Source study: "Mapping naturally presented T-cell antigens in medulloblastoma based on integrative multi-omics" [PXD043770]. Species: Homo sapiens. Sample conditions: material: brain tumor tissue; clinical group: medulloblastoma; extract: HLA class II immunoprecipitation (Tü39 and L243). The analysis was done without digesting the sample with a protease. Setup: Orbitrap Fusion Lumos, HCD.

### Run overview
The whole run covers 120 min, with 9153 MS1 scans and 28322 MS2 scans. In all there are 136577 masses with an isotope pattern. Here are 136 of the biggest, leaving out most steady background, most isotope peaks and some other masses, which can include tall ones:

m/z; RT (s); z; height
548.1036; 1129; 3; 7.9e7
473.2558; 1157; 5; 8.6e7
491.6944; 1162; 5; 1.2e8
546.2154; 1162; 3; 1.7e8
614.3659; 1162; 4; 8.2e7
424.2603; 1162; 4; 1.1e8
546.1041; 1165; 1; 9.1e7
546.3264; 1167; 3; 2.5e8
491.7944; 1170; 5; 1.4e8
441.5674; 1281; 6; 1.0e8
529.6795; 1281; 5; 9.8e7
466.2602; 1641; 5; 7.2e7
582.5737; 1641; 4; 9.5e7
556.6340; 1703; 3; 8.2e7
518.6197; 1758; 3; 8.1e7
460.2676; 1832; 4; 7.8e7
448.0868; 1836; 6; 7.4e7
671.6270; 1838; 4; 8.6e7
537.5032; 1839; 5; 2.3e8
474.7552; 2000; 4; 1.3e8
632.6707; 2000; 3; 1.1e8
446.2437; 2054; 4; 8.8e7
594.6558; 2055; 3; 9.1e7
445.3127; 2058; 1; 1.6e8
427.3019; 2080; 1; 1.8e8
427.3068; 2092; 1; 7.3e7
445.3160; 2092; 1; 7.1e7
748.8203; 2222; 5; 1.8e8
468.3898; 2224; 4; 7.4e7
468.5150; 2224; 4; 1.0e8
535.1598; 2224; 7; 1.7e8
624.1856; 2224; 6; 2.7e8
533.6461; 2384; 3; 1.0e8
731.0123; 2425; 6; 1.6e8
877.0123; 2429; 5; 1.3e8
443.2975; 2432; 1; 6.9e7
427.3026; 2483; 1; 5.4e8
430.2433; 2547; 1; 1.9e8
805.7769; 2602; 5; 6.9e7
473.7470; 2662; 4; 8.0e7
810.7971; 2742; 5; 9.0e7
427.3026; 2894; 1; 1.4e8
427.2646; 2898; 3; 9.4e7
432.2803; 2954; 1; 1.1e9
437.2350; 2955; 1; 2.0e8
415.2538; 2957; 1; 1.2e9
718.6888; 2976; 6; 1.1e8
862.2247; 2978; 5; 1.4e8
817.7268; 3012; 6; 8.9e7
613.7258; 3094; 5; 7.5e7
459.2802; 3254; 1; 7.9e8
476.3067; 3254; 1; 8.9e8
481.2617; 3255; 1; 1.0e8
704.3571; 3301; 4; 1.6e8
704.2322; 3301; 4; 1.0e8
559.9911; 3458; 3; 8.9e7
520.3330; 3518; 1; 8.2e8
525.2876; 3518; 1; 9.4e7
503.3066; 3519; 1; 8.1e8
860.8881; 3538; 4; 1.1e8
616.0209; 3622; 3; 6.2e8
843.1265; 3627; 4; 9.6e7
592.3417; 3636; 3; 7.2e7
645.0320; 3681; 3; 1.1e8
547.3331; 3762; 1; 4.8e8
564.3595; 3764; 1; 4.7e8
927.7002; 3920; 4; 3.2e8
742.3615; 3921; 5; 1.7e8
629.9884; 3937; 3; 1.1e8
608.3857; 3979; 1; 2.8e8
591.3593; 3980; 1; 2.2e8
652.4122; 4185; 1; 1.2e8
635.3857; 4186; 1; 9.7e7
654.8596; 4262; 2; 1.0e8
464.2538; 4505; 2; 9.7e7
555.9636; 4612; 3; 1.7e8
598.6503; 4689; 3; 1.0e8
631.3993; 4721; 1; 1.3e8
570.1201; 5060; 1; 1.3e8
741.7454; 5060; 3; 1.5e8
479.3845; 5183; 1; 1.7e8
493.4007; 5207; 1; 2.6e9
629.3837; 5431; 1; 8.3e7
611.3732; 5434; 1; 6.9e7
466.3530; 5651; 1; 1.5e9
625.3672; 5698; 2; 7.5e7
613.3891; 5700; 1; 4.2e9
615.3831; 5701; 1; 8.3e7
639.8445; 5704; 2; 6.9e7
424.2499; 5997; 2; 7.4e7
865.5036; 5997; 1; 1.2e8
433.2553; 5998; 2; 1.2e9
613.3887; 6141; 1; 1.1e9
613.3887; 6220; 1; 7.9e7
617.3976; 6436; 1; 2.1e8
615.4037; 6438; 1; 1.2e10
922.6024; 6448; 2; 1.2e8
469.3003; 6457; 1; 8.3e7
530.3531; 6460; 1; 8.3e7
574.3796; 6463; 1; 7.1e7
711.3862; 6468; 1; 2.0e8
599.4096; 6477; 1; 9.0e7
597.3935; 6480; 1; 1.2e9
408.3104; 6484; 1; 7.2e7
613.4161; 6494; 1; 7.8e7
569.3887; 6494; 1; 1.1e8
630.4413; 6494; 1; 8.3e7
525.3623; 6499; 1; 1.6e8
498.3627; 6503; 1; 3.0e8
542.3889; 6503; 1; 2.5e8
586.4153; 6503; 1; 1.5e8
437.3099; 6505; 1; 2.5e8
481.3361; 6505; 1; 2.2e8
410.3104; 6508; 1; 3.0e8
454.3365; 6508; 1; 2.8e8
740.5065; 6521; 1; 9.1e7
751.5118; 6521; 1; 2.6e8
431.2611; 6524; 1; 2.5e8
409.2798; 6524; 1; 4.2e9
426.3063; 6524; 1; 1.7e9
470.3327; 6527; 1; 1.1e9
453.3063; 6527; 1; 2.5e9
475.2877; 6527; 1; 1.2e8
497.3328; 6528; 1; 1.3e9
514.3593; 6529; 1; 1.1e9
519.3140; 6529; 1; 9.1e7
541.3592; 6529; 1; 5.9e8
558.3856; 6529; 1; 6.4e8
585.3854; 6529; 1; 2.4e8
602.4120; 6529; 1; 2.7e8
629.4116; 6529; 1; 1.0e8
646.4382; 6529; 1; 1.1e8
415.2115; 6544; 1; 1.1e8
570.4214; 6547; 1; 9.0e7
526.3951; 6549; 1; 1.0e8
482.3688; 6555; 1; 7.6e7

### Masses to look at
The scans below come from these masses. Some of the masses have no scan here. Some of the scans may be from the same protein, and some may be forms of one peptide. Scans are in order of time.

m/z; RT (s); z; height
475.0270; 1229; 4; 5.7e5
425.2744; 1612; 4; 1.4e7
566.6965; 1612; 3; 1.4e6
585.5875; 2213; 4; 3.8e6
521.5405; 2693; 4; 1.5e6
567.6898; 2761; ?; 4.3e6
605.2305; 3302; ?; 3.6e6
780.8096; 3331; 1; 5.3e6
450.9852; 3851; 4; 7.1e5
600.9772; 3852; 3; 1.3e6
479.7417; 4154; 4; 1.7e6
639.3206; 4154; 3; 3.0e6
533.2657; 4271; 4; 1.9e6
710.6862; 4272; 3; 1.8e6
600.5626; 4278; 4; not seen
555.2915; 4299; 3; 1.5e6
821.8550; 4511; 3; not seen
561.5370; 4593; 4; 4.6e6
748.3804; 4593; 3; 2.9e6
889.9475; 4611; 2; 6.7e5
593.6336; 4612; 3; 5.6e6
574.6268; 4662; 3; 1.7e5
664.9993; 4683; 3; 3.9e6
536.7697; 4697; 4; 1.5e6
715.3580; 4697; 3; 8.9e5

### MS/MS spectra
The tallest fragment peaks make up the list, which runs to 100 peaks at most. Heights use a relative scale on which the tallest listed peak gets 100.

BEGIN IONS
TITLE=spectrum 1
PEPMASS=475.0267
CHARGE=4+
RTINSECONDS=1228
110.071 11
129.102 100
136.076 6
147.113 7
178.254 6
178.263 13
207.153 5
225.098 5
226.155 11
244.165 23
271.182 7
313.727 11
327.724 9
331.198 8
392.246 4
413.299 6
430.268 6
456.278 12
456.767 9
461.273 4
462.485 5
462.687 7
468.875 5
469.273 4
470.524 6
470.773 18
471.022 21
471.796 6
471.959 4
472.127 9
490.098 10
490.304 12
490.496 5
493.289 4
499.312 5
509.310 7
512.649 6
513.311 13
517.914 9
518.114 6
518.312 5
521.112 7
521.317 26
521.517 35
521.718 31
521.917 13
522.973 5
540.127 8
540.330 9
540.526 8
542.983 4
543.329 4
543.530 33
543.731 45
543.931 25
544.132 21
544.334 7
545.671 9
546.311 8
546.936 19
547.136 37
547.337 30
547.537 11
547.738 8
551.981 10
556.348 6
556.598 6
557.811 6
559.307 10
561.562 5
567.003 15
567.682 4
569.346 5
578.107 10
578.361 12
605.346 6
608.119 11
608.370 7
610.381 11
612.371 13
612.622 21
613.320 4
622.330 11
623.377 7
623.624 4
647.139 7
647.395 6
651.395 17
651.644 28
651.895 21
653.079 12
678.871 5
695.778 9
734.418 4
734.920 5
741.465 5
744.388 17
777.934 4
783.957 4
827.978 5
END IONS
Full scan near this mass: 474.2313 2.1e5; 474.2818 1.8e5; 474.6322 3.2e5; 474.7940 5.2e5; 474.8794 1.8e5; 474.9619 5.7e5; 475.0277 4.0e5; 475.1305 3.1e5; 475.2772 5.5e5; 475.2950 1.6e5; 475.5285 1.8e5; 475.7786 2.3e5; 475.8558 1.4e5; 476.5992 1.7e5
Fragment matches:
| m/z | ion |
|---|---|
| 129.102 | y1-H2O |
| 147.113 | y1 |
| 207.153 | b3²⁺ |
| 226.155 | y2-H2O |
| 244.165 | y2 |
| 271.182 | b4²⁺ |
| 327.724 | b5²⁺ |
| 331.198 | y3 |
| 392.246 | b6²⁺ |
| 413.299 | b3 |
| 430.268 | y4 |
| 456.767 | b7²⁺ |
| 470.524 | p-H2O⁴⁺ |
| 470.773 | p-NH3⁴⁺ |
| 471.022 | p-NH3⁴⁺ M+1 |
| 493.289 | y9²⁺ |
| 513.311 | b8²⁺ |
| 522.973 | b13³⁺ |
| 551.981 | b14³⁺ |
| 557.811 | y10²⁺ |
| 559.307 | y5 |
| 613.320 | y11-H2O²⁺ |
| 622.330 | y11²⁺ |
| 678.871 | y12²⁺ |
| 734.418 | b12²⁺ |
| 734.920 | b12²⁺ M+1 |
| 744.388 | y7 |
| 783.957 | b13²⁺ |
Likeliest peptide: RKKQIEELKGQEVSPK
P(correct): 99%

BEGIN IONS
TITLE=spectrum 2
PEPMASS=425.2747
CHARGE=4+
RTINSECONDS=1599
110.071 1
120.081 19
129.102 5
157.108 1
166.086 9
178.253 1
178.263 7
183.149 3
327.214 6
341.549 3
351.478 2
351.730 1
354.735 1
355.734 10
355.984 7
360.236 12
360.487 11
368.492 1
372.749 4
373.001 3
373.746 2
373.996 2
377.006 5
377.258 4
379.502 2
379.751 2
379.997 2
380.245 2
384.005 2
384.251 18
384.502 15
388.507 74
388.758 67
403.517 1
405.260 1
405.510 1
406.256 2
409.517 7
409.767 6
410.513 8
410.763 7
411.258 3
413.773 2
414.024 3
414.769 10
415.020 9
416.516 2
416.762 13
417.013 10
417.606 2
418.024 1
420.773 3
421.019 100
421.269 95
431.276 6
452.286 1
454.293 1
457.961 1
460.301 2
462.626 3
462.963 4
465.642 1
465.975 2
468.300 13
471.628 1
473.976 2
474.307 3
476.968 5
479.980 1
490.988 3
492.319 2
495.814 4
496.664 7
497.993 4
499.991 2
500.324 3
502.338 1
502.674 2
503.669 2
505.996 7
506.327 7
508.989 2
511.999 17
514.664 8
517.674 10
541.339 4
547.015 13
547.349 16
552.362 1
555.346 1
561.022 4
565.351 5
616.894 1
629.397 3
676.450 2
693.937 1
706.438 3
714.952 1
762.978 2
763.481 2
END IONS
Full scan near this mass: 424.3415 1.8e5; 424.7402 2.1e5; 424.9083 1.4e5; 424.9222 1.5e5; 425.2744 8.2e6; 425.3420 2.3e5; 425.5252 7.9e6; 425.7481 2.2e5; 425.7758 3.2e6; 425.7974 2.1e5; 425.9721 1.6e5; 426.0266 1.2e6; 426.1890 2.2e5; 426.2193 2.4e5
Fragment matches:
| m/z | ion |
|---|---|
| 120.081 | immonium F |
| 166.086 | y1 |
| 327.214 | b3 |
| 341.549 | b9³⁺ |
| 354.735 | b6²⁺ |
| 406.256 | b4-H2O |
| 420.773 | p-H2O⁴⁺ |
| 421.019 | p-NH3⁴⁺ |
| 421.269 | p-NH3⁴⁺ M+1 |
| 431.276 | b11³⁺ |
| 457.961 | y11³⁺ |
| 460.301 | y7²⁺ |
| 473.976 | b12³⁺ |
| 474.307 | b12³⁺ M+1 |
| 476.968 | y12³⁺ |
| 495.814 | y8²⁺ |
| 514.664 | y13³⁺ |
| 552.362 | b5 |
| 565.351 | y9-NH3²⁺ |
| 629.397 | y10-NH3²⁺ |
| 676.450 | y5 |
| 706.438 | y12-NH3²⁺ |
| 714.952 | y12²⁺ |
| 762.978 | y13-NH3²⁺ |
| 763.481 | y13-NH3²⁺ M+1 |
Likeliest peptide: RLGPKRASRIRKLF
P(correct): 99%

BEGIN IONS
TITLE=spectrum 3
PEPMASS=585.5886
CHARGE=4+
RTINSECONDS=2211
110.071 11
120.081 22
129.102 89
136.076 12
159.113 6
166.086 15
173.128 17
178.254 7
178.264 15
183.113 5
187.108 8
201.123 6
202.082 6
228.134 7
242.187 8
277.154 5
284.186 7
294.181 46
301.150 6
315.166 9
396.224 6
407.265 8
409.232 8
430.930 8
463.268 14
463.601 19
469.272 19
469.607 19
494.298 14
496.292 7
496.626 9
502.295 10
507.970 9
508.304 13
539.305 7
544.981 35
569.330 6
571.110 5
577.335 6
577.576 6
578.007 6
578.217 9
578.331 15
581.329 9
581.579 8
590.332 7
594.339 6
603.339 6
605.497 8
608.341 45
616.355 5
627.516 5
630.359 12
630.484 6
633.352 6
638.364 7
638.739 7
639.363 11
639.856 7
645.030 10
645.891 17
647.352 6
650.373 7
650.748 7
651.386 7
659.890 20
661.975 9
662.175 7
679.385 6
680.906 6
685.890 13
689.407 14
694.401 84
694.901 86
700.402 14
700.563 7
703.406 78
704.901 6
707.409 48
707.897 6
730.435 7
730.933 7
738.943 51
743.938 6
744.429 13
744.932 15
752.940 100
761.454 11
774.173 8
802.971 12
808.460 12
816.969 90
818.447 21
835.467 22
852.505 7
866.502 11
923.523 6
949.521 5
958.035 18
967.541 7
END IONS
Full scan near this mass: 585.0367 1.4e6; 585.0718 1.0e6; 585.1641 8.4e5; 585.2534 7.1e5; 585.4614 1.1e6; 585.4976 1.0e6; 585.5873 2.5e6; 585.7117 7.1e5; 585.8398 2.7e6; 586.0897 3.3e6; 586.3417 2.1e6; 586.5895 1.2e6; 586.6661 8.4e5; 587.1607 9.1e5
Fragment matches:
| m/z | ion |
|---|---|
| 120.081 | immonium F |
| 129.102 | b2²⁺ |
| 136.076 | immonium Y |
| 159.113 | int(SV-CO) |
| 166.086 | y1 |
| 173.128 | int(SI-CO) |
| 183.113 | int(SI-H2O) |
| 187.108 | int(SV) |
| 201.123 | int(SI) |
| 202.082 | int(NS) |
| 228.134 | int(VQ) |
| 242.187 | int(IK) |
| 277.154 | y2-NH3 |
| 294.181 | y2 |
| 301.150 | int(VNS) |
| 315.166 | int(SVQ) |
| 407.265 | y3 |
| 409.232 | y7-H2O²⁺ |
| 469.272 | b13³⁺ |
| 469.607 | b13³⁺ M+1 |
| 494.298 | y4 |
| 502.295 | b14³⁺ |
| 544.981 | b15³⁺ |
| 578.007 | b16³⁺ |
| 581.329 | p-NH3⁴⁺ |
| 581.579 | p-NH3⁴⁺ M+1 |
| 590.332 | y5-H2O |
| 594.339 | b11-H2O²⁺ |
| 608.341 | y5 |
| 639.856 | y12²⁺ |
| 645.030 | b18³⁺ |
| 659.890 | b12²⁺ |
| 694.401 | b13-H2O²⁺ |
| 694.901 | b13-H2O²⁺ M+1 |
| 703.406 | b13²⁺ |
| 707.409 | y6 |
| 743.938 | b14-H2O²⁺ |
| 744.429 | b14-NH3²⁺ |
| 744.932 | b14-NH3²⁺ M+1 |
| 752.940 | b14²⁺ |
| 808.460 | b15-NH3²⁺ |
| 816.969 | b15²⁺ |
| 818.447 | y7-NH3 |
| 835.467 | y7 |
| 866.502 | b16²⁺ |
| 923.523 | b17²⁺ |
| 958.035 | b18-H2O²⁺ |
Likeliest peptide: KKKRGSYRGGSISVQVNSIKF
P(correct): 99%

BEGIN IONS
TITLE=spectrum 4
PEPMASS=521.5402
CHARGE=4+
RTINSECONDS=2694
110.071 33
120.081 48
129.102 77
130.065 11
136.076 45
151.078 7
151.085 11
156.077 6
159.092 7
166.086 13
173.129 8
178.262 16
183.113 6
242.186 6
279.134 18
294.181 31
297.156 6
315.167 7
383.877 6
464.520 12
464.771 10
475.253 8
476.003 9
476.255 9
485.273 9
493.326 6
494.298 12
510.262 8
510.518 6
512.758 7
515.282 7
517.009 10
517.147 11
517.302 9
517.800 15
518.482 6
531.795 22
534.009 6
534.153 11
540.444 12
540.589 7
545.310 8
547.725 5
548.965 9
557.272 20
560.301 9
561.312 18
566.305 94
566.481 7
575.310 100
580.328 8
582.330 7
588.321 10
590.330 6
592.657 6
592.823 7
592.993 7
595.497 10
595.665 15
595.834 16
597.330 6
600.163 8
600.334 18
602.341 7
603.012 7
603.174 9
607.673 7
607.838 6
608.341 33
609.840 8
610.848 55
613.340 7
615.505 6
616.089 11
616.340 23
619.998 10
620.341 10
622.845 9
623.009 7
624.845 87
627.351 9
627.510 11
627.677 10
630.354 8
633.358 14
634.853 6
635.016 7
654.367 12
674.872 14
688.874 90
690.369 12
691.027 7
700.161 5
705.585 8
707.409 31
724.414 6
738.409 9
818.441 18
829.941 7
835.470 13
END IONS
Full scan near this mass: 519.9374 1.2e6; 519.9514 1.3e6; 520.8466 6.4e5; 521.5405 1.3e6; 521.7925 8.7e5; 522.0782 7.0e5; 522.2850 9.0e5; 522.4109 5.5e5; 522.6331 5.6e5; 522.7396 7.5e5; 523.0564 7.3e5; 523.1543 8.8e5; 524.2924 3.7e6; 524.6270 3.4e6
Relative to scan 3, this peptide measures about 256.19 Da lighter. Recurring here: that scan's y1, y2, y4, y5, y6 and y7. Moved by the same mass, divided by the ion's charge: that scan's b12²⁺ to 531.795 (b10²⁺ here), b13²⁺ to 575.310 (b11²⁺ here), b13³⁺ to 383.877 (b11³⁺ here), b14²⁺ to 624.845 (b12²⁺ here), b15²⁺ to 688.874 (b13²⁺ here).
Fragment matches:
| m/z | ion |
|---|---|
| 120.081 | immonium F |
| 136.076 | immonium Y |
| 166.086 | y1 |
| 242.186 | int(IK) |
| 294.181 | y2 |
| 297.156 | int(SVQ-H2O) |
| 315.167 | int(SVQ) |
| 383.877 | b11³⁺ |
| 475.253 | b9²⁺ |
| 494.298 | y4 |
| 531.795 | b10²⁺ |
| 566.305 | b11-H2O²⁺ |
| 575.310 | b11²⁺ |
| 590.330 | y5-H2O |
| 597.330 | b17³⁺ |
| 602.341 | y11-H2O²⁺ |
| 608.341 | y5 |
| 624.845 | b12²⁺ |
| 688.874 | b13²⁺ |
| 707.409 | y6 |
| 738.409 | b14²⁺ |
| 818.441 | y7-NH3 |
| 829.941 | b16-H2O²⁺ |
| 835.470 | y7 |
Likeliest peptide: KRGSYRGGSISVQVNSIKF
P(correct): 99%

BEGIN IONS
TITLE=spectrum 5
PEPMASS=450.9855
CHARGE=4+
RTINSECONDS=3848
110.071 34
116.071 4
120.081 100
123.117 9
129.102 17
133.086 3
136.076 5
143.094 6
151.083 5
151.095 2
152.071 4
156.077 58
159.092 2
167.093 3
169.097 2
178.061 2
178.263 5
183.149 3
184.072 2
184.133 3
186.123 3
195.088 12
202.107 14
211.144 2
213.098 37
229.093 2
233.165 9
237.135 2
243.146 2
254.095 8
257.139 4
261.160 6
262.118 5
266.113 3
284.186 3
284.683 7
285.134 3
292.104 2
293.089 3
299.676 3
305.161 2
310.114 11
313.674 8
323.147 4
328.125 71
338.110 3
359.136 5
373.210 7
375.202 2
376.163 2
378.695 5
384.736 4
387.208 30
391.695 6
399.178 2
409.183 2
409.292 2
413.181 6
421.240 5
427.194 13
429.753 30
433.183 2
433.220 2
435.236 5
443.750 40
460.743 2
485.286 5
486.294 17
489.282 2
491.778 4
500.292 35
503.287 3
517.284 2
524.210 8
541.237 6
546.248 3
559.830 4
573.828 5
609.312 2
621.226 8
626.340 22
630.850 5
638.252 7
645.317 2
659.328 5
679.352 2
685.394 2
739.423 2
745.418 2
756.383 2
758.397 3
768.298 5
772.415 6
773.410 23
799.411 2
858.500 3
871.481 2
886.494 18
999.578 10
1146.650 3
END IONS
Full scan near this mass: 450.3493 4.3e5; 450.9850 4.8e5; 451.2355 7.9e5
Fragment matches:
| m/z | ion |
|---|---|
| 110.071 | immonium H |
| 120.081 | immonium F |
| 156.077 | y1 |
| 195.088 | y2-H2O |
| 211.144 | b2-NH3 |
| 213.098 | y2 |
| 229.093 | int(NN) |
| 233.165 | int(FI-CO) |
| 257.139 | int(FH-CO) |
| 261.160 | int(FI) |
| 262.118 | y5-H2O²⁺ |
| 285.134 | int(FH) |
| 305.161 | b5-NH3²⁺ |
| 310.114 | y3-H2O |
| 313.674 | b5²⁺ |
| 328.125 | y3 |
| 375.202 | int(LFN) |
| 376.163 | int(FNN) |
| 378.695 | b6-NH3²⁺ |
| 387.208 | b6²⁺ |
| 399.178 | int(NFH) |
| 409.183 | y4-H2O |
| 427.194 | y4 |
| 435.236 | b7-NH3²⁺ |
| 443.750 | b7²⁺ |
| 489.282 | b4 |
| 491.778 | b8-NH3²⁺ |
| 500.292 | b8²⁺ |
| 524.210 | y5-NH3 |
| 541.237 | y5 |
| 546.248 | int(NFHF) |
| 573.828 | b9²⁺ |
| 609.312 | b5-NH3 |
| 626.340 | b5 |
| 630.850 | b10²⁺ |
| 638.252 | y6-NH3 |
| 679.352 | b11-NH3²⁺ |
| 745.418 | a6 |
| 756.383 | b6-NH3 |
| 773.410 | b6 |
| 858.500 | a7 |
| 886.494 | b7 |
| 999.578 | b8 |
| 1146.650 | b9 |
Likeliest peptide: KVNFHFILFNNVDGH
P(correct): 99%

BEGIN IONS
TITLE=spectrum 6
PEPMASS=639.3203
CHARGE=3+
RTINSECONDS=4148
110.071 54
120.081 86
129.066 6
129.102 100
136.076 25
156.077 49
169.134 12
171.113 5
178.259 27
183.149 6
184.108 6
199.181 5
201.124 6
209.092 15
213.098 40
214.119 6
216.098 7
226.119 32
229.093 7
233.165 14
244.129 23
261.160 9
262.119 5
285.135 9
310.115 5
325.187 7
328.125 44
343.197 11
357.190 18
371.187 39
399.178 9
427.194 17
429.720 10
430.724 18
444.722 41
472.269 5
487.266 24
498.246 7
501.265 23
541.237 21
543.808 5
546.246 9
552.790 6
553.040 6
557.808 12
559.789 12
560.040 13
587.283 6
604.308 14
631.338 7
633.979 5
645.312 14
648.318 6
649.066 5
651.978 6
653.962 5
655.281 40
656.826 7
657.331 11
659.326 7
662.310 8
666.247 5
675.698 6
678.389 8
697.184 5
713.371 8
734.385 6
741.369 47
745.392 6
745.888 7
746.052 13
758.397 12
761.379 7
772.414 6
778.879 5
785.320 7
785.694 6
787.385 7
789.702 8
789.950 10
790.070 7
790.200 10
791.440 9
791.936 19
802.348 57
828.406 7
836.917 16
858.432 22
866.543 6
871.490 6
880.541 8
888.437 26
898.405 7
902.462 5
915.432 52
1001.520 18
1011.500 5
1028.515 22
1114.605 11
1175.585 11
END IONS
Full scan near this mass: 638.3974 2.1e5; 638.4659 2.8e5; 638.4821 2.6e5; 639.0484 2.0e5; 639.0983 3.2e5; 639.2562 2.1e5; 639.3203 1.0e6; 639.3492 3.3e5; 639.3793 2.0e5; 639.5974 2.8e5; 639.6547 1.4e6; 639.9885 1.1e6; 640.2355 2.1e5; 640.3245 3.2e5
Against scan 5, this peptide measures about 115.03 Da heavier. Shared peaks include scan 5's y1, y2, y3, y4 and y5. Shifted by that mass, divided by the ion's charge: scan 5's b4 to 604.308 (b5 here), b5 to 741.369 (b6 here), b5²⁺ to 371.187 (b6²⁺ here), b6 to 888.437 (b7 here), b6²⁺ to 444.722 (b7²⁺ here).
Fragment matches:
| m/z | ion |
|---|---|
| 110.071 | immonium H |
| 120.081 | immonium F |
| 156.077 | y1 |
| 213.098 | y2 |
| 214.119 | int(VN) |
| 226.119 | b2-H2O |
| 229.093 | int(NN) |
| 233.165 | int(FI-CO) |
| 244.129 | b2 |
| 261.160 | int(FI) |
| 262.119 | y5-H2O²⁺ |
| 285.135 | int(FH) |
| 310.115 | y3-H2O |
| 325.187 | b3-H2O |
| 328.125 | y3 |
| 343.197 | b3 |
| 371.187 | b6²⁺ |
| 399.178 | int(NFH) |
| 427.194 | y4 |
| 444.722 | b7²⁺ |
| 498.246 | int(VNFH) |
| 501.265 | b8²⁺ |
| 541.237 | y5 |
| 546.246 | int(NFHF) |
| 557.808 | b9²⁺ |
| 587.283 | b5-NH3 |
| 604.308 | b5 |
| 631.338 | b10²⁺ |
| 648.318 | y11-NH3²⁺ |
| 655.281 | y6 |
| 656.826 | y11²⁺ |
| 657.331 | y11²⁺ M+1 |
| 713.371 | a6 |
| 741.369 | b6 |
| 785.320 | y7-NH3 |
| 787.385 | y13²⁺ |
| 802.348 | y7 |
| 828.406 | y14-NH3²⁺ |
| 836.917 | y14²⁺ |
| 888.437 | b7 |
| 898.405 | y8-NH3 |
| 915.432 | y8 |
| 1001.520 | b8 |
| 1028.515 | y9 |
| 1114.605 | b9 |
| 1175.585 | y10 |
Likeliest peptide: DKVNFHFILFNNVDGH
P(correct): 99%

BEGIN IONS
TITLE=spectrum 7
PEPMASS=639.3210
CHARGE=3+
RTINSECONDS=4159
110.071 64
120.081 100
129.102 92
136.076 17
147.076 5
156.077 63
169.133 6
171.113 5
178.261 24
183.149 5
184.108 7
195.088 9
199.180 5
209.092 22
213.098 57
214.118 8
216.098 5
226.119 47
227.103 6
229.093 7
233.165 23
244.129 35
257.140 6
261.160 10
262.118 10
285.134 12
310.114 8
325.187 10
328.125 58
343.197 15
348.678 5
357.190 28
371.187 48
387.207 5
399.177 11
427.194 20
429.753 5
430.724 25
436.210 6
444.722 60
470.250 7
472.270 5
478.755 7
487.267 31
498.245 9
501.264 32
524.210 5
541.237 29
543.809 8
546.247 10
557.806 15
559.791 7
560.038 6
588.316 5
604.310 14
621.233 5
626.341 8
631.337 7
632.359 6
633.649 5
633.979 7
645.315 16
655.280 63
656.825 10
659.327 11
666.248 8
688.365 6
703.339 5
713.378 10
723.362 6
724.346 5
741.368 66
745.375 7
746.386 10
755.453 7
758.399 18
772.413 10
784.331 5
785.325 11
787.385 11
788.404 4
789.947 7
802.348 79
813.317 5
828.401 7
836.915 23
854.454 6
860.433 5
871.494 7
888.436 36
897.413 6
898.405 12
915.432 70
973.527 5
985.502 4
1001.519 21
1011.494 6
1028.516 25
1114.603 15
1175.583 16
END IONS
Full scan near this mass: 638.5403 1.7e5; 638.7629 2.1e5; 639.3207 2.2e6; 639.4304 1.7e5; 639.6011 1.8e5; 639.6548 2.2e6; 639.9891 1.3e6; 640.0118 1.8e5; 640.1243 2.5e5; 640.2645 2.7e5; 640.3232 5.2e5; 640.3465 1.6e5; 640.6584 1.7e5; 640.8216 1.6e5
Same precursor as scan 6 and at about the same time. Recurring here: that scan's y6, y7, y8, y9, y10, y11²⁺, y13²⁺ and y14²⁺.
Fragment matches:
| m/z | ion |
|---|---|
| 110.071 | immonium H |
| 120.081 | immonium F |
| 156.077 | y1 |
| 195.088 | y2-H2O |
| 213.098 | y2 |
| 214.118 | int(VN) |
| 226.119 | b2-H2O |
| 227.103 | b2-NH3 |
| 229.093 | int(NN) |
| 233.165 | int(FI-CO) |
| 244.129 | b2 |
| 257.140 | int(FH-CO) |
| 261.160 | int(FI) |
| 262.118 | y5-H2O²⁺ |
| 285.134 | int(FH) |
| 310.114 | y3-H2O |
| 325.187 | b3-H2O |
| 328.125 | y3 |
| 343.197 | b3 |
| 371.187 | b6²⁺ |
| 399.177 | int(NFH) |
| 427.194 | y4 |
| 436.210 | b7-NH3²⁺ |
| 444.722 | b7²⁺ |
| 498.245 | int(VNFH) |
| 501.264 | b8²⁺ |
| 524.210 | y5-NH3 |
| 541.237 | y5 |
| 546.247 | int(NFHF) |
| 557.806 | b9²⁺ |
| 604.310 | b5 |
| 631.337 | b10²⁺ |
| 633.649 | p-NH3³⁺ |
| 633.979 | p-NH3³⁺ M+1 |
| 655.280 | y6 |
| 656.825 | y11²⁺ |
| 688.365 | b11²⁺ |
| 723.362 | b6-H2O |
| 724.346 | b6-NH3 |
| 741.368 | b6 |
| 784.331 | y7-H2O |
| 785.325 | y7-NH3 |
| 787.385 | y13²⁺ |
| 802.348 | y7 |
| 828.401 | y14-NH3²⁺ |
| 836.915 | y14²⁺ |
| 888.436 | b7 |
| 897.413 | y8-H2O |
| 898.405 | y8-NH3 |
| 915.432 | y8 |
| 973.527 | a8 |
| 1001.519 | b8 |
| 1011.494 | y9-NH3 |
| 1028.516 | y9 |
| 1114.603 | b9 |
| 1175.583 | y10 |
Likeliest peptide: DKVNFHFILFNNVDGH
P(correct): 99%

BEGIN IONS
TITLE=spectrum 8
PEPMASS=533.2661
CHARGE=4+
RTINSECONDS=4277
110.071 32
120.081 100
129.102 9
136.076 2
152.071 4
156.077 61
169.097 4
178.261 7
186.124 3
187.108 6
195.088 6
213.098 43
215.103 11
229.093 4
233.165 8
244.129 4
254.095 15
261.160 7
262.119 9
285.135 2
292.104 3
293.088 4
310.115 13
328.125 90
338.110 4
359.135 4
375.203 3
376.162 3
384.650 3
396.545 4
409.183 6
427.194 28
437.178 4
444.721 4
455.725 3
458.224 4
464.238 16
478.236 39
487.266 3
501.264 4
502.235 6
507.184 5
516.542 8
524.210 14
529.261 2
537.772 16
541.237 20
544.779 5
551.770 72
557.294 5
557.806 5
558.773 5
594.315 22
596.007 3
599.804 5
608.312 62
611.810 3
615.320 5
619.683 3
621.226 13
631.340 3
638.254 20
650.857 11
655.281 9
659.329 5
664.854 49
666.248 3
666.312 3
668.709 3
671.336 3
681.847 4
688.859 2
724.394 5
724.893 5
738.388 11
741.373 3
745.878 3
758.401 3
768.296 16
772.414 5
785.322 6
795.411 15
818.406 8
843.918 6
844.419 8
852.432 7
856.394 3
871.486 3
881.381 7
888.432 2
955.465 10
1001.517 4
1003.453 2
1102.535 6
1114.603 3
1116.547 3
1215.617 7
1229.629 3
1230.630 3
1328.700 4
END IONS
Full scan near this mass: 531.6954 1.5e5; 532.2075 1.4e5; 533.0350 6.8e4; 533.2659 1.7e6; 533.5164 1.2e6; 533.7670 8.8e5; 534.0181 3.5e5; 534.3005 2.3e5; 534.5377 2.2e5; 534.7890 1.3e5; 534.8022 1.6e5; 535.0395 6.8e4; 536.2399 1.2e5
Compared with scan 7, this peptide measures about 214.09 Da heavier. Shared peaks include scan 7's y1, y2, y3, y4, y5 and y6. Shifted by that mass, divided by the ion's charge: that scan's b2 to 458.224 (b4 here), b3 to 557.294 (b5 here), b5 to 818.406 (b7 here), b6 to 955.465 (b8 here), b6²⁺ to 478.236 (b8²⁺ here).
Fragment matches:
| m/z | ion |
|---|---|
| 110.071 | immonium H |
| 120.081 | immonium F |
| 156.077 | y1 |
| 187.108 | a2 |
| 195.088 | y2-H2O |
| 213.098 | y2 |
| 215.103 | b2 |
| 229.093 | int(NN) |
| 233.165 | int(FI-CO) |
| 244.129 | int(DK) |
| 261.160 | int(FI) |
| 262.119 | y5-H2O²⁺ |
| 285.135 | int(FH) |
| 310.115 | y3-H2O |
| 328.125 | y3 |
| 375.203 | int(LFN) |
| 376.162 | int(FNN) |
| 409.183 | y4-H2O |
| 427.194 | y4 |
| 458.224 | b4 |
| 478.236 | b8²⁺ |
| 524.210 | y5-NH3 |
| 541.237 | y5 |
| 551.770 | b9²⁺ |
| 557.294 | b5 |
| 599.804 | b10-NH3²⁺ |
| 608.312 | b10²⁺ |
| 638.254 | y6-NH3 |
| 655.281 | y6 |
| 664.854 | b11²⁺ |
| 671.336 | b6 |
| 738.388 | b12²⁺ |
| 785.322 | y7-NH3 |
| 795.411 | b13²⁺ |
| 818.406 | b7 |
| 843.918 | b14-NH3²⁺ |
| 844.419 | b14-NH3²⁺ M+1 |
| 852.432 | b14²⁺ |
| 955.465 | b8 |
| 1102.535 | b9 |
| 1215.617 | b10 |
| 1328.700 | b11 |
Likeliest peptide: VDDKVNFHFILFNNVDGH
P(correct): 99%

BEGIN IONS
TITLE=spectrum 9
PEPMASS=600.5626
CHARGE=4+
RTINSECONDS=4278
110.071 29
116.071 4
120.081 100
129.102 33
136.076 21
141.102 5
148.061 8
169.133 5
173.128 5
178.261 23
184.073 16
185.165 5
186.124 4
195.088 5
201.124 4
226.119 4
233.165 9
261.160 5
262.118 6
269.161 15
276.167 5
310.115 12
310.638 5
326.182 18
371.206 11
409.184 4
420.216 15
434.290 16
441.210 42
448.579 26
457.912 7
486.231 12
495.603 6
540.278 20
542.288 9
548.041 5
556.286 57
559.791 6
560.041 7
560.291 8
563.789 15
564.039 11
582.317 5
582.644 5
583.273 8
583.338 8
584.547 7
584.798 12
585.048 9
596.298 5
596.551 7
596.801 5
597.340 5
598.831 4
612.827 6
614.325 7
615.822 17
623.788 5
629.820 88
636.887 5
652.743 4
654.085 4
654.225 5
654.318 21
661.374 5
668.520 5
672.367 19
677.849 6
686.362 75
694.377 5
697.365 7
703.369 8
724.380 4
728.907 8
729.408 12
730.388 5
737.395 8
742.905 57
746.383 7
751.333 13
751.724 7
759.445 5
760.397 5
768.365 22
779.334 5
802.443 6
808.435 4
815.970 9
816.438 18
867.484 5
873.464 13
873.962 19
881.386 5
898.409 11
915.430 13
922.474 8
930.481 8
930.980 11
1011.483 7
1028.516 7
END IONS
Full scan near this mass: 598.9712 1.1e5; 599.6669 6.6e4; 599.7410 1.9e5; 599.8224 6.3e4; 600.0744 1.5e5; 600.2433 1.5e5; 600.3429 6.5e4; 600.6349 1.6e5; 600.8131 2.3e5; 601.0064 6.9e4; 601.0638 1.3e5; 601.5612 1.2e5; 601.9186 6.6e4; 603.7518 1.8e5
Fragment matches:
| m/z | ion |
|---|---|
| 110.071 | immonium H |
| 120.081 | b2-NH3²⁺ |
| 195.088 | int(GH) |
| 233.165 | int(FI-CO) |
| 261.160 | int(FI) |
| 262.118 | int(NF) |
| 269.161 | y2 |
| 310.115 | int(DGH) |
| 326.182 | y3 |
| 371.206 | b3 |
| 409.184 | int(VDGH) |
| 420.216 | b10³⁺ |
| 441.210 | y4 |
| 457.912 | b11³⁺ |
| 486.231 | b4 |
| 495.603 | b12³⁺ |
| 540.278 | y5 |
| 556.286 | b9²⁺ |
| 582.644 | b14³⁺ |
| 614.325 | b5 |
| 629.820 | b10²⁺ |
| 654.318 | y6 |
| 677.849 | b11-NH3²⁺ |
| 686.362 | b11²⁺ |
| 742.905 | b12²⁺ |
| 751.333 | y7-NH3 |
| 768.365 | y7 |
| 816.438 | b13²⁺ |
| 873.464 | b14²⁺ |
| 873.962 | b14²⁺ M+1 |
| 898.409 | y8-NH3 |
| 915.430 | y8 |
| 930.481 | b15²⁺ |
| 930.980 | b15²⁺ M+1 |
| 1011.483 | y9-NH3 |
| 1028.516 | y9 |
Likeliest peptide: RVDDKVNFHFILFNNVDGHL
P(correct): 99%

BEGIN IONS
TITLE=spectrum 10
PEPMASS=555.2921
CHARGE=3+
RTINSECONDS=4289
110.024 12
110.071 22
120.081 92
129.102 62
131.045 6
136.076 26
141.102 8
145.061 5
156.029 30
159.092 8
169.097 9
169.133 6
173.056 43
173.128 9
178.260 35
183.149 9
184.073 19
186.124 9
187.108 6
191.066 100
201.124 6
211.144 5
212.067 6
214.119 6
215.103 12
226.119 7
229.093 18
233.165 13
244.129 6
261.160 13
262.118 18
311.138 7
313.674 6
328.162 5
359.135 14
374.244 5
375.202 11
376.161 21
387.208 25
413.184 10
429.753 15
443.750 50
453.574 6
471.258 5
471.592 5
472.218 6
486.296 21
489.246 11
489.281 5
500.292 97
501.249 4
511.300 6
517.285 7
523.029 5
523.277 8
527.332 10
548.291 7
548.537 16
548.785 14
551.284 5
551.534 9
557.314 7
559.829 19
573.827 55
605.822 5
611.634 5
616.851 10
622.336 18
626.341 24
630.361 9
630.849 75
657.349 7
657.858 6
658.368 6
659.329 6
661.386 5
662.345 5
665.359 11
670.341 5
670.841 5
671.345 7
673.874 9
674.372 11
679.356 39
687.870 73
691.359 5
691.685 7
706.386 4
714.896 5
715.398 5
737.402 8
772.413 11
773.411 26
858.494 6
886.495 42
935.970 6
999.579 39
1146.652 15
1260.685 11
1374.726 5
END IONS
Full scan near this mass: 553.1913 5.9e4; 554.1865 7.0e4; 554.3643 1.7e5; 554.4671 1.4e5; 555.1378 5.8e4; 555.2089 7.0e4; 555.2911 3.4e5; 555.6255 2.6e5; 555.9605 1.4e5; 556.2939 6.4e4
Compared with scan 5, the neutral mass is about 137.06 Da lighter. The peaks in common include that scan's b6²⁺, b7, b7²⁺, b8, b8²⁺, b9, b9²⁺ and b10²⁺. Shifted by that mass: scan 5's y3 to 191.066 (y2 here).
Fragment matches:
| m/z | ion |
|---|---|
| 110.071 | immonium H |
| 120.081 | immonium F |
| 173.056 | y2-H2O |
| 186.124 | int(VN-CO) |
| 187.108 | int(VD-CO) |
| 191.066 | y2 |
| 211.144 | b2-NH3 |
| 214.119 | int(VN) |
| 215.103 | int(VD) |
| 229.093 | int(NN) |
| 233.165 | int(FI-CO) |
| 261.160 | int(FI) |
| 262.118 | int(NF) |
| 313.674 | b5²⁺ |
| 328.162 | int(NNV) |
| 374.244 | int(FIL) |
| 375.202 | int(LFN) |
| 376.161 | int(FNN) |
| 387.208 | b6²⁺ |
| 443.750 | b7²⁺ |
| 489.246 | int(LFNN) |
| 489.281 | b4 |
| 500.292 | b8²⁺ |
| 511.300 | int(HFIL) |
| 573.827 | b9²⁺ |
| 622.336 | b10-NH3²⁺ |
| 626.341 | b5 |
| 630.849 | b10²⁺ |
| 679.356 | b11-NH3²⁺ |
| 687.870 | b11²⁺ |
| 737.402 | b12²⁺ |
| 773.411 | b6 |
| 858.494 | a7 |
| 886.495 | b7 |
| 999.579 | b8 |
| 1146.652 | b9 |
| 1260.685 | b10 |
| 1374.726 | b11 |
Likeliest peptide: KVNFHFILFNNVDG
P(correct): 99%

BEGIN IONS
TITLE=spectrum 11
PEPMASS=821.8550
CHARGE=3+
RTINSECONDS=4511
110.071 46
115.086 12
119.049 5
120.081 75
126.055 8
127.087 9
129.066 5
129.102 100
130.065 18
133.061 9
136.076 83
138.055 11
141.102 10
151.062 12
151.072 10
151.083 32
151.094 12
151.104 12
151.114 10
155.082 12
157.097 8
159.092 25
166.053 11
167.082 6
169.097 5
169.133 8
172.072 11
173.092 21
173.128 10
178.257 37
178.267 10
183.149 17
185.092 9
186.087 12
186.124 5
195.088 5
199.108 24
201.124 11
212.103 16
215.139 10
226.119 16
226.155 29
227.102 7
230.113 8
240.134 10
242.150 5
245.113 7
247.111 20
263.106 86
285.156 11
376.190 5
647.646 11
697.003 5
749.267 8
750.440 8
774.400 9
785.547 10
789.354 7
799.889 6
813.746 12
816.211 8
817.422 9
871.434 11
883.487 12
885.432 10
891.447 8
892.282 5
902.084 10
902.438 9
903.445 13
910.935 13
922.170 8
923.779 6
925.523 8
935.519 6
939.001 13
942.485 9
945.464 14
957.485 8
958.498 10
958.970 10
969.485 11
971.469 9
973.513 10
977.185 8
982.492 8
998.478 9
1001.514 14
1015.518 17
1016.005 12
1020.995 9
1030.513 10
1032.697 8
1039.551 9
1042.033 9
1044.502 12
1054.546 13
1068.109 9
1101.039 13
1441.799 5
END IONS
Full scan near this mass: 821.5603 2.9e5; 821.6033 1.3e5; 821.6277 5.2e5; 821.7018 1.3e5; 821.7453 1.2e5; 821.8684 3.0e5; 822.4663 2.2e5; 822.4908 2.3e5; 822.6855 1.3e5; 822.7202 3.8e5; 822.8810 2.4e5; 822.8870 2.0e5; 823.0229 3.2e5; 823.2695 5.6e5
Fragment matches: nothing assigned
Likeliest peptide: unassigned

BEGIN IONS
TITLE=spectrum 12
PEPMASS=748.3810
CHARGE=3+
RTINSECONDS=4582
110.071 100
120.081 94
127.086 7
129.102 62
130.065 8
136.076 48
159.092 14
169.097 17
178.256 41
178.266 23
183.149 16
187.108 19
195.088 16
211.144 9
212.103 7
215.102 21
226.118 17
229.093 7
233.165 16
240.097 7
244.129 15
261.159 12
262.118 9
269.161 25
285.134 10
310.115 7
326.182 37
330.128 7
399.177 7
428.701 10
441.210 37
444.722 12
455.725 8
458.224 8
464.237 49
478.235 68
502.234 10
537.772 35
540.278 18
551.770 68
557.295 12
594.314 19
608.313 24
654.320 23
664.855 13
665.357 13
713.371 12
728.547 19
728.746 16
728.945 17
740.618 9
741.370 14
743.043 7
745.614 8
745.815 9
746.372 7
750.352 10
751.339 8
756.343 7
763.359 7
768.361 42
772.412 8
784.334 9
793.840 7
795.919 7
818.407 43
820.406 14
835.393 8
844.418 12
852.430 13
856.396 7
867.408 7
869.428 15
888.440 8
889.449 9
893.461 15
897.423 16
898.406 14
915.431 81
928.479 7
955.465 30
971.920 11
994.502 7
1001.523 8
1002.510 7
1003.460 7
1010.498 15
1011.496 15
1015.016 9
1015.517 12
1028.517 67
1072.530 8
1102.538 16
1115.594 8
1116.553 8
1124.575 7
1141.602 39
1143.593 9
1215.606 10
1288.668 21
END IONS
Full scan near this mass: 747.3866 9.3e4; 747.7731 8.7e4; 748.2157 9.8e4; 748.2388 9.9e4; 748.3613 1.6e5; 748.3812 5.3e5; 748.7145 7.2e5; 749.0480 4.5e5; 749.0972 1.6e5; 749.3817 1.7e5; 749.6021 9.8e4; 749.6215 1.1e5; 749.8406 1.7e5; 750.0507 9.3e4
Against scan 8, this peptide measures about 113.09 Da heavier. Recurring here: that scan's b8, b8²⁺, b9, b9²⁺, b10, b10²⁺, b11²⁺ and b14²⁺. Moved by the same mass: that scan's y1 to 269.161 (y2 here), y2 to 326.182 (y3 here), y3 to 441.210 (y4 here), y4 to 540.278 (y5 here), y5 to 654.320 (y6 here).
Fragment matches:
| m/z | ion |
|---|---|
| 110.071 | immonium H |
| 120.081 | immonium F |
| 187.108 | a2 |
| 195.088 | int(GH) |
| 212.103 | y4-H2O²⁺ |
| 215.102 | b2 |
| 229.093 | int(NN) |
| 233.165 | int(FI-CO) |
| 244.129 | int(DK) |
| 261.159 | int(FI) |
| 262.118 | int(NF) |
| 269.161 | y2 |
| 285.134 | int(FH) |
| 310.115 | int(DGH) |
| 326.182 | y3 |
| 330.128 | b3 |
| 399.177 | int(NFH) |
| 441.210 | y4 |
| 458.224 | b4 |
| 478.235 | b8²⁺ |
| 540.278 | y5 |
| 551.770 | b9²⁺ |
| 557.295 | b5 |
| 608.313 | b10²⁺ |
| 654.320 | y6 |
| 664.855 | b11²⁺ |
| 665.357 | b11²⁺ M+1 |
| 713.371 | y12²⁺ |
| 750.352 | y7-H2O |
| 751.339 | y7-NH3 |
| 768.361 | y7 |
| 818.407 | b7 |
| 852.430 | b14²⁺ |
| 893.461 | y15²⁺ |
| 897.423 | y8-H2O |
| 898.406 | y8-NH3 |
| 915.431 | y8 |
| 955.465 | b8 |
| 1010.498 | y9-H2O |
| 1011.496 | y9-NH3 |
| 1015.016 | y17²⁺ |
| 1015.517 | y17²⁺ M+1 |
| 1028.517 | y9 |
| 1072.530 | y18²⁺ |
| 1102.538 | b9 |
| 1124.575 | y10-NH3 |
| 1141.602 | y10 |
| 1215.606 | b10 |
| 1288.668 | y11 |
Likeliest peptide: VDDKVNFHFILFNNVDGHL
P(correct): 99%

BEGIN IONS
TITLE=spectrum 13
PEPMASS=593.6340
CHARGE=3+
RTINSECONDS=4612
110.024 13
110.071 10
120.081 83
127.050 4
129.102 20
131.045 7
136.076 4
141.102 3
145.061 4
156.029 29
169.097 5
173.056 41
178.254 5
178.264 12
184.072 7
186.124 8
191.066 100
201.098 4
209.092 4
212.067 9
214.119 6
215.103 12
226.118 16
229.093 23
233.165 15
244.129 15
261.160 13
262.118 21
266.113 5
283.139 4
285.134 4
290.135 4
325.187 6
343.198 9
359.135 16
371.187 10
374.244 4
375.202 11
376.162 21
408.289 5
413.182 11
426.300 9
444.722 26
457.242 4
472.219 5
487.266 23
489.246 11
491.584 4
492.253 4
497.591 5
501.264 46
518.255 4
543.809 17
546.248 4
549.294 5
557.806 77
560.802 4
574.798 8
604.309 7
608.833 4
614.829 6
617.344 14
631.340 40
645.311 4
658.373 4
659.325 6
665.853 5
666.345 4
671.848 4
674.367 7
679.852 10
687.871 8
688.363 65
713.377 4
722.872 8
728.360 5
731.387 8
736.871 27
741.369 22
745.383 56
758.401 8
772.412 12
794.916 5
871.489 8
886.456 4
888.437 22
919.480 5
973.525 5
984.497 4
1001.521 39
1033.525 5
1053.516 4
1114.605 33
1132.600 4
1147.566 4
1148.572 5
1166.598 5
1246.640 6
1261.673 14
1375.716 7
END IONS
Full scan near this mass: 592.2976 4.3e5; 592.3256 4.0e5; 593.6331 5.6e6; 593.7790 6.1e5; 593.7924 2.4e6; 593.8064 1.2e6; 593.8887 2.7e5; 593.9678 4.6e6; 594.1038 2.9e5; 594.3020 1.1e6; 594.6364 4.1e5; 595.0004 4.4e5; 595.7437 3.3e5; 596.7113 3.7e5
Against scan 10, the neutral mass is about 115.03 Da heavier. Recurring here: scan 10's y2. Moved by the same mass, divided by the ion's charge: that scan's b4 to 604.309 (b5 here), b5 to 741.369 (b6 here), b5²⁺ to 371.187 (b6²⁺ here), b6 to 888.437 (b7 here), b6²⁺ to 444.722 (b7²⁺ here).
Fragment matches:
| m/z | ion |
|---|---|
| 110.071 | immonium H |
| 120.081 | immonium F |
| 173.056 | y2-H2O |
| 186.124 | int(VN-CO) |
| 191.066 | y2 |
| 201.098 | int(NN-CO) |
| 214.119 | int(VN) |
| 215.103 | int(VD) |
| 226.118 | b2-H2O |
| 229.093 | int(NN) |
| 233.165 | int(FI-CO) |
| 244.129 | b2 |
| 261.160 | int(FI) |
| 262.118 | int(NF) |
| 285.134 | int(FH) |
| 290.135 | y3 |
| 325.187 | b3-H2O |
| 343.198 | b3 |
| 371.187 | b6²⁺ |
| 374.244 | int(FIL) |
| 375.202 | int(LFN) |
| 376.162 | int(FNN) |
| 444.722 | b7²⁺ |
| 457.242 | b4 |
| 489.246 | int(LFNN) |
| 501.264 | b8²⁺ |
| 546.248 | int(NFHF) |
| 549.294 | b9-NH3²⁺ |
| 557.806 | b9²⁺ |
| 604.309 | b5 |
| 631.340 | b10²⁺ |
| 679.852 | b11-NH3²⁺ |
| 688.363 | b11²⁺ |
| 713.377 | a6 |
| 736.871 | b12-NH3²⁺ |
| 741.369 | b6 |
| 745.383 | b12²⁺ |
| 794.916 | b13²⁺ |
| 888.437 | b7 |
| 973.525 | a8 |
| 984.497 | b8-NH3 |
| 1001.521 | b8 |
| 1114.605 | b9 |
| 1261.673 | b10 |
| 1375.716 | b11 |
Likeliest peptide: DKVNFHFILFNNVDG
P(correct): 99%

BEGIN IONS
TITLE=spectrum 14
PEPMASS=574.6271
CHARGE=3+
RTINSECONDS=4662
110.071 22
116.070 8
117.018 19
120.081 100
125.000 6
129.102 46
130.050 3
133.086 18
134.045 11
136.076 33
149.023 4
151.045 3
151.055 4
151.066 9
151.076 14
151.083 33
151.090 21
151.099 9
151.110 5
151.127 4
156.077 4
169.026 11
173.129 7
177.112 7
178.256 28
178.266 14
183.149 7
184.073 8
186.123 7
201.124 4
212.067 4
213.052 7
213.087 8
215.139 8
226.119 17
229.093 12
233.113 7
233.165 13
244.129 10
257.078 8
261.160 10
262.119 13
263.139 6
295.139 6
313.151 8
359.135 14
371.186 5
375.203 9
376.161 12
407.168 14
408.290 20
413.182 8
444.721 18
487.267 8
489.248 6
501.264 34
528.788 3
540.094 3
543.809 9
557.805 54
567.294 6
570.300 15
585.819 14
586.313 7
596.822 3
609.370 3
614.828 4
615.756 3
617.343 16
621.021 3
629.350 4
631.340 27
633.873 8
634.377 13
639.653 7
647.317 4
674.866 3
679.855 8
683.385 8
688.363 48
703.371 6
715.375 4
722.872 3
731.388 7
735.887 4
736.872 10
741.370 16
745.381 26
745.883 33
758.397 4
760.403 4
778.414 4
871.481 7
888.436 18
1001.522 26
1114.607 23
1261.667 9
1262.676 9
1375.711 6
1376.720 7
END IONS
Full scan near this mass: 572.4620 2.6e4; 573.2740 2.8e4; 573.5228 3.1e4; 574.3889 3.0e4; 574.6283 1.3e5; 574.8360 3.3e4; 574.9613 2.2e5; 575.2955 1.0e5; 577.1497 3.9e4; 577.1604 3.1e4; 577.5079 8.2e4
Against scan 13, the neutral mass is about 57.02 Da lighter. The peaks in common include scan 13's b8²⁺, b9, b9²⁺, b10, b10²⁺, b11, b11²⁺ and b12²⁺. Moved by the same mass: scan 13's y2 to 134.045 (y1 here), y3 to 233.113 (y2 here).
Fragment matches:
| m/z | ion |
|---|---|
| 110.071 | immonium H |
| 120.081 | immonium F |
| 134.045 | y1 |
| 226.119 | b2-H2O |
| 233.113 | y2 |
| 244.129 | b2 |
| 371.186 | b6²⁺ |
| 375.203 | int(LFN) |
| 376.161 | int(FNN) |
| 444.721 | b7²⁺ |
| 489.248 | int(LFNN) |
| 501.264 | b8²⁺ |
| 557.805 | b9²⁺ |
| 631.340 | b10²⁺ |
| 679.855 | b11-NH3²⁺ |
| 688.363 | b11²⁺ |
| 736.872 | b12-NH3²⁺ |
| 741.370 | b6 |
| 745.381 | b12²⁺ |
| 745.883 | b12²⁺ M+1 |
| 888.436 | b7 |
| 1001.522 | b8 |
| 1114.607 | b9 |
| 1261.667 | b10 |
| 1262.676 | b10 M+1 |
| 1375.711 | b11 |
| 1376.720 | b11 M+1 |
Likeliest peptide: DKVNFHFILFNNVD
P(correct): 99%

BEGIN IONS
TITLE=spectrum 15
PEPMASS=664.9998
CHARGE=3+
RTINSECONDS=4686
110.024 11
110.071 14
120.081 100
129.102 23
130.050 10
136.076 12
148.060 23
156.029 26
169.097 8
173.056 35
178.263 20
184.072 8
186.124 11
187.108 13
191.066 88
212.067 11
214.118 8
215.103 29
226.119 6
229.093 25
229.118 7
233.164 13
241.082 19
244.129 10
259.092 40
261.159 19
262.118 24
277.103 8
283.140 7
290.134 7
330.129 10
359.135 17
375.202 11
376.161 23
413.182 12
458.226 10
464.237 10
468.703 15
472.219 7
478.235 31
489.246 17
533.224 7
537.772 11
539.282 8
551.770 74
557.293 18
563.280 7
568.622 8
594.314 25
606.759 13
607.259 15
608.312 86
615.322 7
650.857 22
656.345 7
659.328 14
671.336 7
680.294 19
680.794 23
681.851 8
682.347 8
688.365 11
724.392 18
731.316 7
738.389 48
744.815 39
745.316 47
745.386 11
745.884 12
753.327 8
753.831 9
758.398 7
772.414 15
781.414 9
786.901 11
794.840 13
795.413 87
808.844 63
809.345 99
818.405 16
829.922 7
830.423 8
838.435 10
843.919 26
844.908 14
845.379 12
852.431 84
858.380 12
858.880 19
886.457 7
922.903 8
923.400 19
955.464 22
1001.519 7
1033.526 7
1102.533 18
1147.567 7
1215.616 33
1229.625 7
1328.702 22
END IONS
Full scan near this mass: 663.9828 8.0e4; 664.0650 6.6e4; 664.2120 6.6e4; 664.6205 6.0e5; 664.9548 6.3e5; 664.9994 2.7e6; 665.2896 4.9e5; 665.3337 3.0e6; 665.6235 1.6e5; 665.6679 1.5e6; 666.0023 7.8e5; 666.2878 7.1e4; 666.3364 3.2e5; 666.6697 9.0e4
Against scan 8, the neutral mass is about 137.06 Da lighter. The peaks in common include that scan's b9, b9²⁺, b10, b10²⁺, b11, b12²⁺, b13²⁺ and b14²⁺. Shifted by that mass: scan 8's y3 to 191.066 (y2 here), y4 to 290.134 (y3 here).
Fragment matches:
| m/z | ion |
|---|---|
| 110.071 | immonium H |
| 120.081 | immonium F |
| 173.056 | y2-H2O |
| 186.124 | int(VN-CO) |
| 187.108 | a2 |
| 191.066 | y2 |
| 214.118 | int(VN) |
| 215.103 | b2 |
| 229.093 | int(NN) |
| 233.164 | int(FI-CO) |
| 244.129 | int(DK) |
| 261.159 | int(FI) |
| 262.118 | int(NF) |
| 290.134 | y3 |
| 330.129 | b3 |
| 375.202 | int(LFN) |
| 376.161 | int(FNN) |
| 458.226 | b4 |
| 478.235 | b8²⁺ |
| 489.246 | int(LFNN) |
| 539.282 | b5-H2O |
| 551.770 | b9²⁺ |
| 557.293 | b5 |
| 608.312 | b10²⁺ |
| 656.345 | b11-NH3²⁺ |
| 659.328 | p-NH3³⁺ |
| 671.336 | b6 |
| 738.389 | b12²⁺ |
| 786.901 | b13-NH3²⁺ |
| 795.413 | b13²⁺ |
| 818.405 | b7 |
| 843.919 | b14-NH3²⁺ |
| 852.431 | b14²⁺ |
| 955.464 | b8 |
| 1102.533 | b9 |
| 1215.616 | b10 |
| 1328.702 | b11 |
Likeliest peptide: VDDKVNFHFILFNNVDG
P(correct): 99%

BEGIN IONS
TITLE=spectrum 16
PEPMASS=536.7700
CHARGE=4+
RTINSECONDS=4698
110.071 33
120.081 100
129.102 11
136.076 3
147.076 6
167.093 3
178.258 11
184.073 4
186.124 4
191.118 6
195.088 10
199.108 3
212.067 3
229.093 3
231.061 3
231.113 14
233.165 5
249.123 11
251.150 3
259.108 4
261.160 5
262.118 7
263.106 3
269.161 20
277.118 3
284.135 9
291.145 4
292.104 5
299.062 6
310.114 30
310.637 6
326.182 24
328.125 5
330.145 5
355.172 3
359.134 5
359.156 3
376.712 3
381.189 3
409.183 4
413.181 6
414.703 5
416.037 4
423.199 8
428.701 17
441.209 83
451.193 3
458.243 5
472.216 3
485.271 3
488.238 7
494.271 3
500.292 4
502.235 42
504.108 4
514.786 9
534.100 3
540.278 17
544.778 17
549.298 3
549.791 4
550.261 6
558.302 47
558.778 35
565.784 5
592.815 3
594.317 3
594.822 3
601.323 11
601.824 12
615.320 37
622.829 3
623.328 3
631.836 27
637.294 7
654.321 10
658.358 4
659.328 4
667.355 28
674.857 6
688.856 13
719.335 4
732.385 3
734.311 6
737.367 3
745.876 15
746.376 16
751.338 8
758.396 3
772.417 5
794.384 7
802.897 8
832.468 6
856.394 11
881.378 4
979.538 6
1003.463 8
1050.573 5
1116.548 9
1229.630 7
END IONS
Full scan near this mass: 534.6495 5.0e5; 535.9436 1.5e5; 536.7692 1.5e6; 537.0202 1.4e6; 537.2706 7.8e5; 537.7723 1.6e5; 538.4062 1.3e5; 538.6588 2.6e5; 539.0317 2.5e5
Relative to scan 12, this peptide measures about 99.07 Da lighter. Recurring here: scan 12's y2, y3, y4, y5 and y6. Moved by the same mass, divided by the ion's charge: scan 12's b3 to 231.061 (b2 here), b4 to 359.156 (b3 here), b7 to 719.335 (b6 here), b8 to 856.394 (b7 here), b8²⁺ to 428.701 (b7²⁺ here).
Fragment matches:
| m/z | ion |
|---|---|
| 110.071 | immonium H |
| 120.081 | immonium F |
| 167.093 | int(GH-CO) |
| 195.088 | int(GH) |
| 229.093 | int(NN) |
| 231.061 | b2 |
| 233.165 | int(FI-CO) |
| 251.150 | y2-H2O |
| 261.160 | int(FI) |
| 262.118 | int(NF) |
| 269.161 | y2 |
| 310.114 | int(DGH) |
| 326.182 | y3 |
| 359.156 | b3 |
| 409.183 | int(VDGH) |
| 423.199 | y4-H2O |
| 428.701 | b7²⁺ |
| 441.209 | y4 |
| 502.235 | b8²⁺ |
| 540.278 | y5 |
| 550.261 | b9-NH3²⁺ |
| 558.778 | b9²⁺ |
| 615.320 | b10²⁺ |
| 637.294 | y6-NH3 |
| 654.321 | y6 |
| 688.856 | b11²⁺ |
| 719.335 | b6 |
| 737.367 | b12-NH3²⁺ |
| 745.876 | b12²⁺ |
| 746.376 | b12²⁺ M+1 |
| 751.338 | y7-NH3 |
| 794.384 | b13-NH3²⁺ |
| 802.897 | b13²⁺ |
| 856.394 | b7 |
| 1003.463 | b8 |
| 1116.548 | b9 |
| 1229.630 | b10 |
Likeliest peptide: DDKVNFHFILFNNVDGHL
P(correct): 99%

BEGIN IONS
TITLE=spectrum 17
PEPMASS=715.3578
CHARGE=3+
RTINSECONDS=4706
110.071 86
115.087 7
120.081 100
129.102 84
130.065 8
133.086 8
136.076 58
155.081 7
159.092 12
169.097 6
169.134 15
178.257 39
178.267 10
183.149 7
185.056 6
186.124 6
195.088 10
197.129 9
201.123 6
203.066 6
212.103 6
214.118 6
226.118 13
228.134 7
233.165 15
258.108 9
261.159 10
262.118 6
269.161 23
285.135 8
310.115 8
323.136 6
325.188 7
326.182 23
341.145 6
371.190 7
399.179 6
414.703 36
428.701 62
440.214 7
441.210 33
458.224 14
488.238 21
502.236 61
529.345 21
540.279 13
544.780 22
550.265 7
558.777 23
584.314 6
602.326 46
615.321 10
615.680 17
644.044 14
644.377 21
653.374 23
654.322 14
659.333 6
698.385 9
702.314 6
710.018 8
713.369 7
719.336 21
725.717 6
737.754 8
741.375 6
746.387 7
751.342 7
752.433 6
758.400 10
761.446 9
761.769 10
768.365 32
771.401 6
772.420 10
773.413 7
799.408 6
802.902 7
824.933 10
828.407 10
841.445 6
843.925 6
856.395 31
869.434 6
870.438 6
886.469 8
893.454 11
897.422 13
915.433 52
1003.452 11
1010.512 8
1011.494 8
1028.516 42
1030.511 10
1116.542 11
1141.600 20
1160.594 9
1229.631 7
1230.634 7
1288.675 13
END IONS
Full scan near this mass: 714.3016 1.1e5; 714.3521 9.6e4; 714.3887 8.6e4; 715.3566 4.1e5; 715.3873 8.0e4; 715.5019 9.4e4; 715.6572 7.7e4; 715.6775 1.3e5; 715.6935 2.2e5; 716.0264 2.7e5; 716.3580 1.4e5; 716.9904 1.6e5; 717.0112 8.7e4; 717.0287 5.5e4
Same neutral mass as scan 16, in a different charge state and at about the same time. Shared peaks include scan 16's b10, b10²⁺, b13²⁺, y2, y3, y4, y5 and y6.
Fragment matches:
| m/z | ion |
|---|---|
| 110.071 | immonium H |
| 120.081 | immonium F |
| 186.124 | int(VN-CO) |
| 195.088 | int(GH) |
| 203.066 | a2 |
| 212.103 | y4-H2O²⁺ |
| 214.118 | int(VN) |
| 233.165 | int(FI-CO) |
| 261.159 | int(FI) |
| 262.118 | int(NF) |
| 269.161 | y2 |
| 285.135 | int(FH) |
| 310.115 | int(DGH) |
| 326.182 | y3 |
| 341.145 | b3-H2O |
| 399.179 | int(NFH) |
| 428.701 | b7²⁺ |
| 440.214 | b4-H2O |
| 441.210 | y4 |
| 458.224 | b4 |
| 502.236 | b8²⁺ |
| 540.279 | y5 |
| 550.265 | b9-NH3²⁺ |
| 558.777 | b9²⁺ |
| 615.321 | b10²⁺ |
| 654.322 | y6 |
| 702.314 | b6-NH3 |
| 713.369 | y12²⁺ |
| 719.336 | b6 |
| 751.342 | y7-NH3 |
| 768.365 | y7 |
| 802.902 | b13²⁺ |
| 843.925 | y14²⁺ |
| 856.395 | b7 |
| 893.454 | y15²⁺ |
| 897.422 | y8-H2O |
| 915.433 | y8 |
| 1010.512 | y9-H2O |
| 1011.494 | y9-NH3 |
| 1028.516 | y9 |
| 1116.542 | b9 |
| 1141.600 | y10 |
| 1229.631 | b10 |
| 1230.634 | b10 M+1 |
| 1288.675 | y11 |
Likeliest peptide: DDKVNFHFILFNNVDGHL
P(correct): 99%

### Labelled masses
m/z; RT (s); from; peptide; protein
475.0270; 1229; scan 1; RKKQIEELKGQEVSPK; UCHL1
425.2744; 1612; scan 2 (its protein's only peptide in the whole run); RLGPKRASRIRKLF; RPS6 (rests on one peptide)
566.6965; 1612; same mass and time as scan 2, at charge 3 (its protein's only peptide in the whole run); RLGPKRASRIRKLF; RPS6 (rests on one peptide)
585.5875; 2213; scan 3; KKKRGSYRGGSISVQVNSIKF; NOLC1
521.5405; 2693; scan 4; KRGSYRGGSISVQVNSIKF; NOLC1
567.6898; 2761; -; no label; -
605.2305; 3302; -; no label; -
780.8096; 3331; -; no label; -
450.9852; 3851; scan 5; KVNFHFILFNNVDGH; UCHL1
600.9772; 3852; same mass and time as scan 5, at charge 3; KVNFHFILFNNVDGH; UCHL1
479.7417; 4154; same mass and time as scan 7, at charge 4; DKVNFHFILFNNVDGH; UCHL1
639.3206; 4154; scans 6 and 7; DKVNFHFILFNNVDGH; UCHL1
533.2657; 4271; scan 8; VDDKVNFHFILFNNVDGH; UCHL1
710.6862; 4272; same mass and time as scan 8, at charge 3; VDDKVNFHFILFNNVDGH; UCHL1
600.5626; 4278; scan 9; RVDDKVNFHFILFNNVDGHL; UCHL1
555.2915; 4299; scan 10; KVNFHFILFNNVDG; UCHL1
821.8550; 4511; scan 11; no label; -
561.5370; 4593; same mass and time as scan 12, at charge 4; VDDKVNFHFILFNNVDGHL; UCHL1
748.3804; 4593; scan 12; VDDKVNFHFILFNNVDGHL; UCHL1
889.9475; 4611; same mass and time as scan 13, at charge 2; DKVNFHFILFNNVDG; UCHL1
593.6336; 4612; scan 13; DKVNFHFILFNNVDG; UCHL1
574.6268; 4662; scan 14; DKVNFHFILFNNVD; UCHL1
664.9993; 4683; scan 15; VDDKVNFHFILFNNVDG; UCHL1
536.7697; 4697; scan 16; DDKVNFHFILFNNVDGHL; UCHL1
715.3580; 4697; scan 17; DDKVNFHFILFNNVDGHL; UCHL1

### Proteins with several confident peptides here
- Scans 1, 5, 6, 7, 8, 9, 10, 12, 13, 14, 15, 16 and 17: 11 peptides of Ubiquitin carboxyl-terminal hydrolase isozyme L1 (UCHL1, P09936). These scans cover residues 63-78 and 153-172 of its 223 residues.
- Scans 3 and 4: 2 peptides of Nucleolar and coiled-body phosphoprotein 1 (NOLC1, Q14978). These scans cover residues 676-696 of its 699 residues.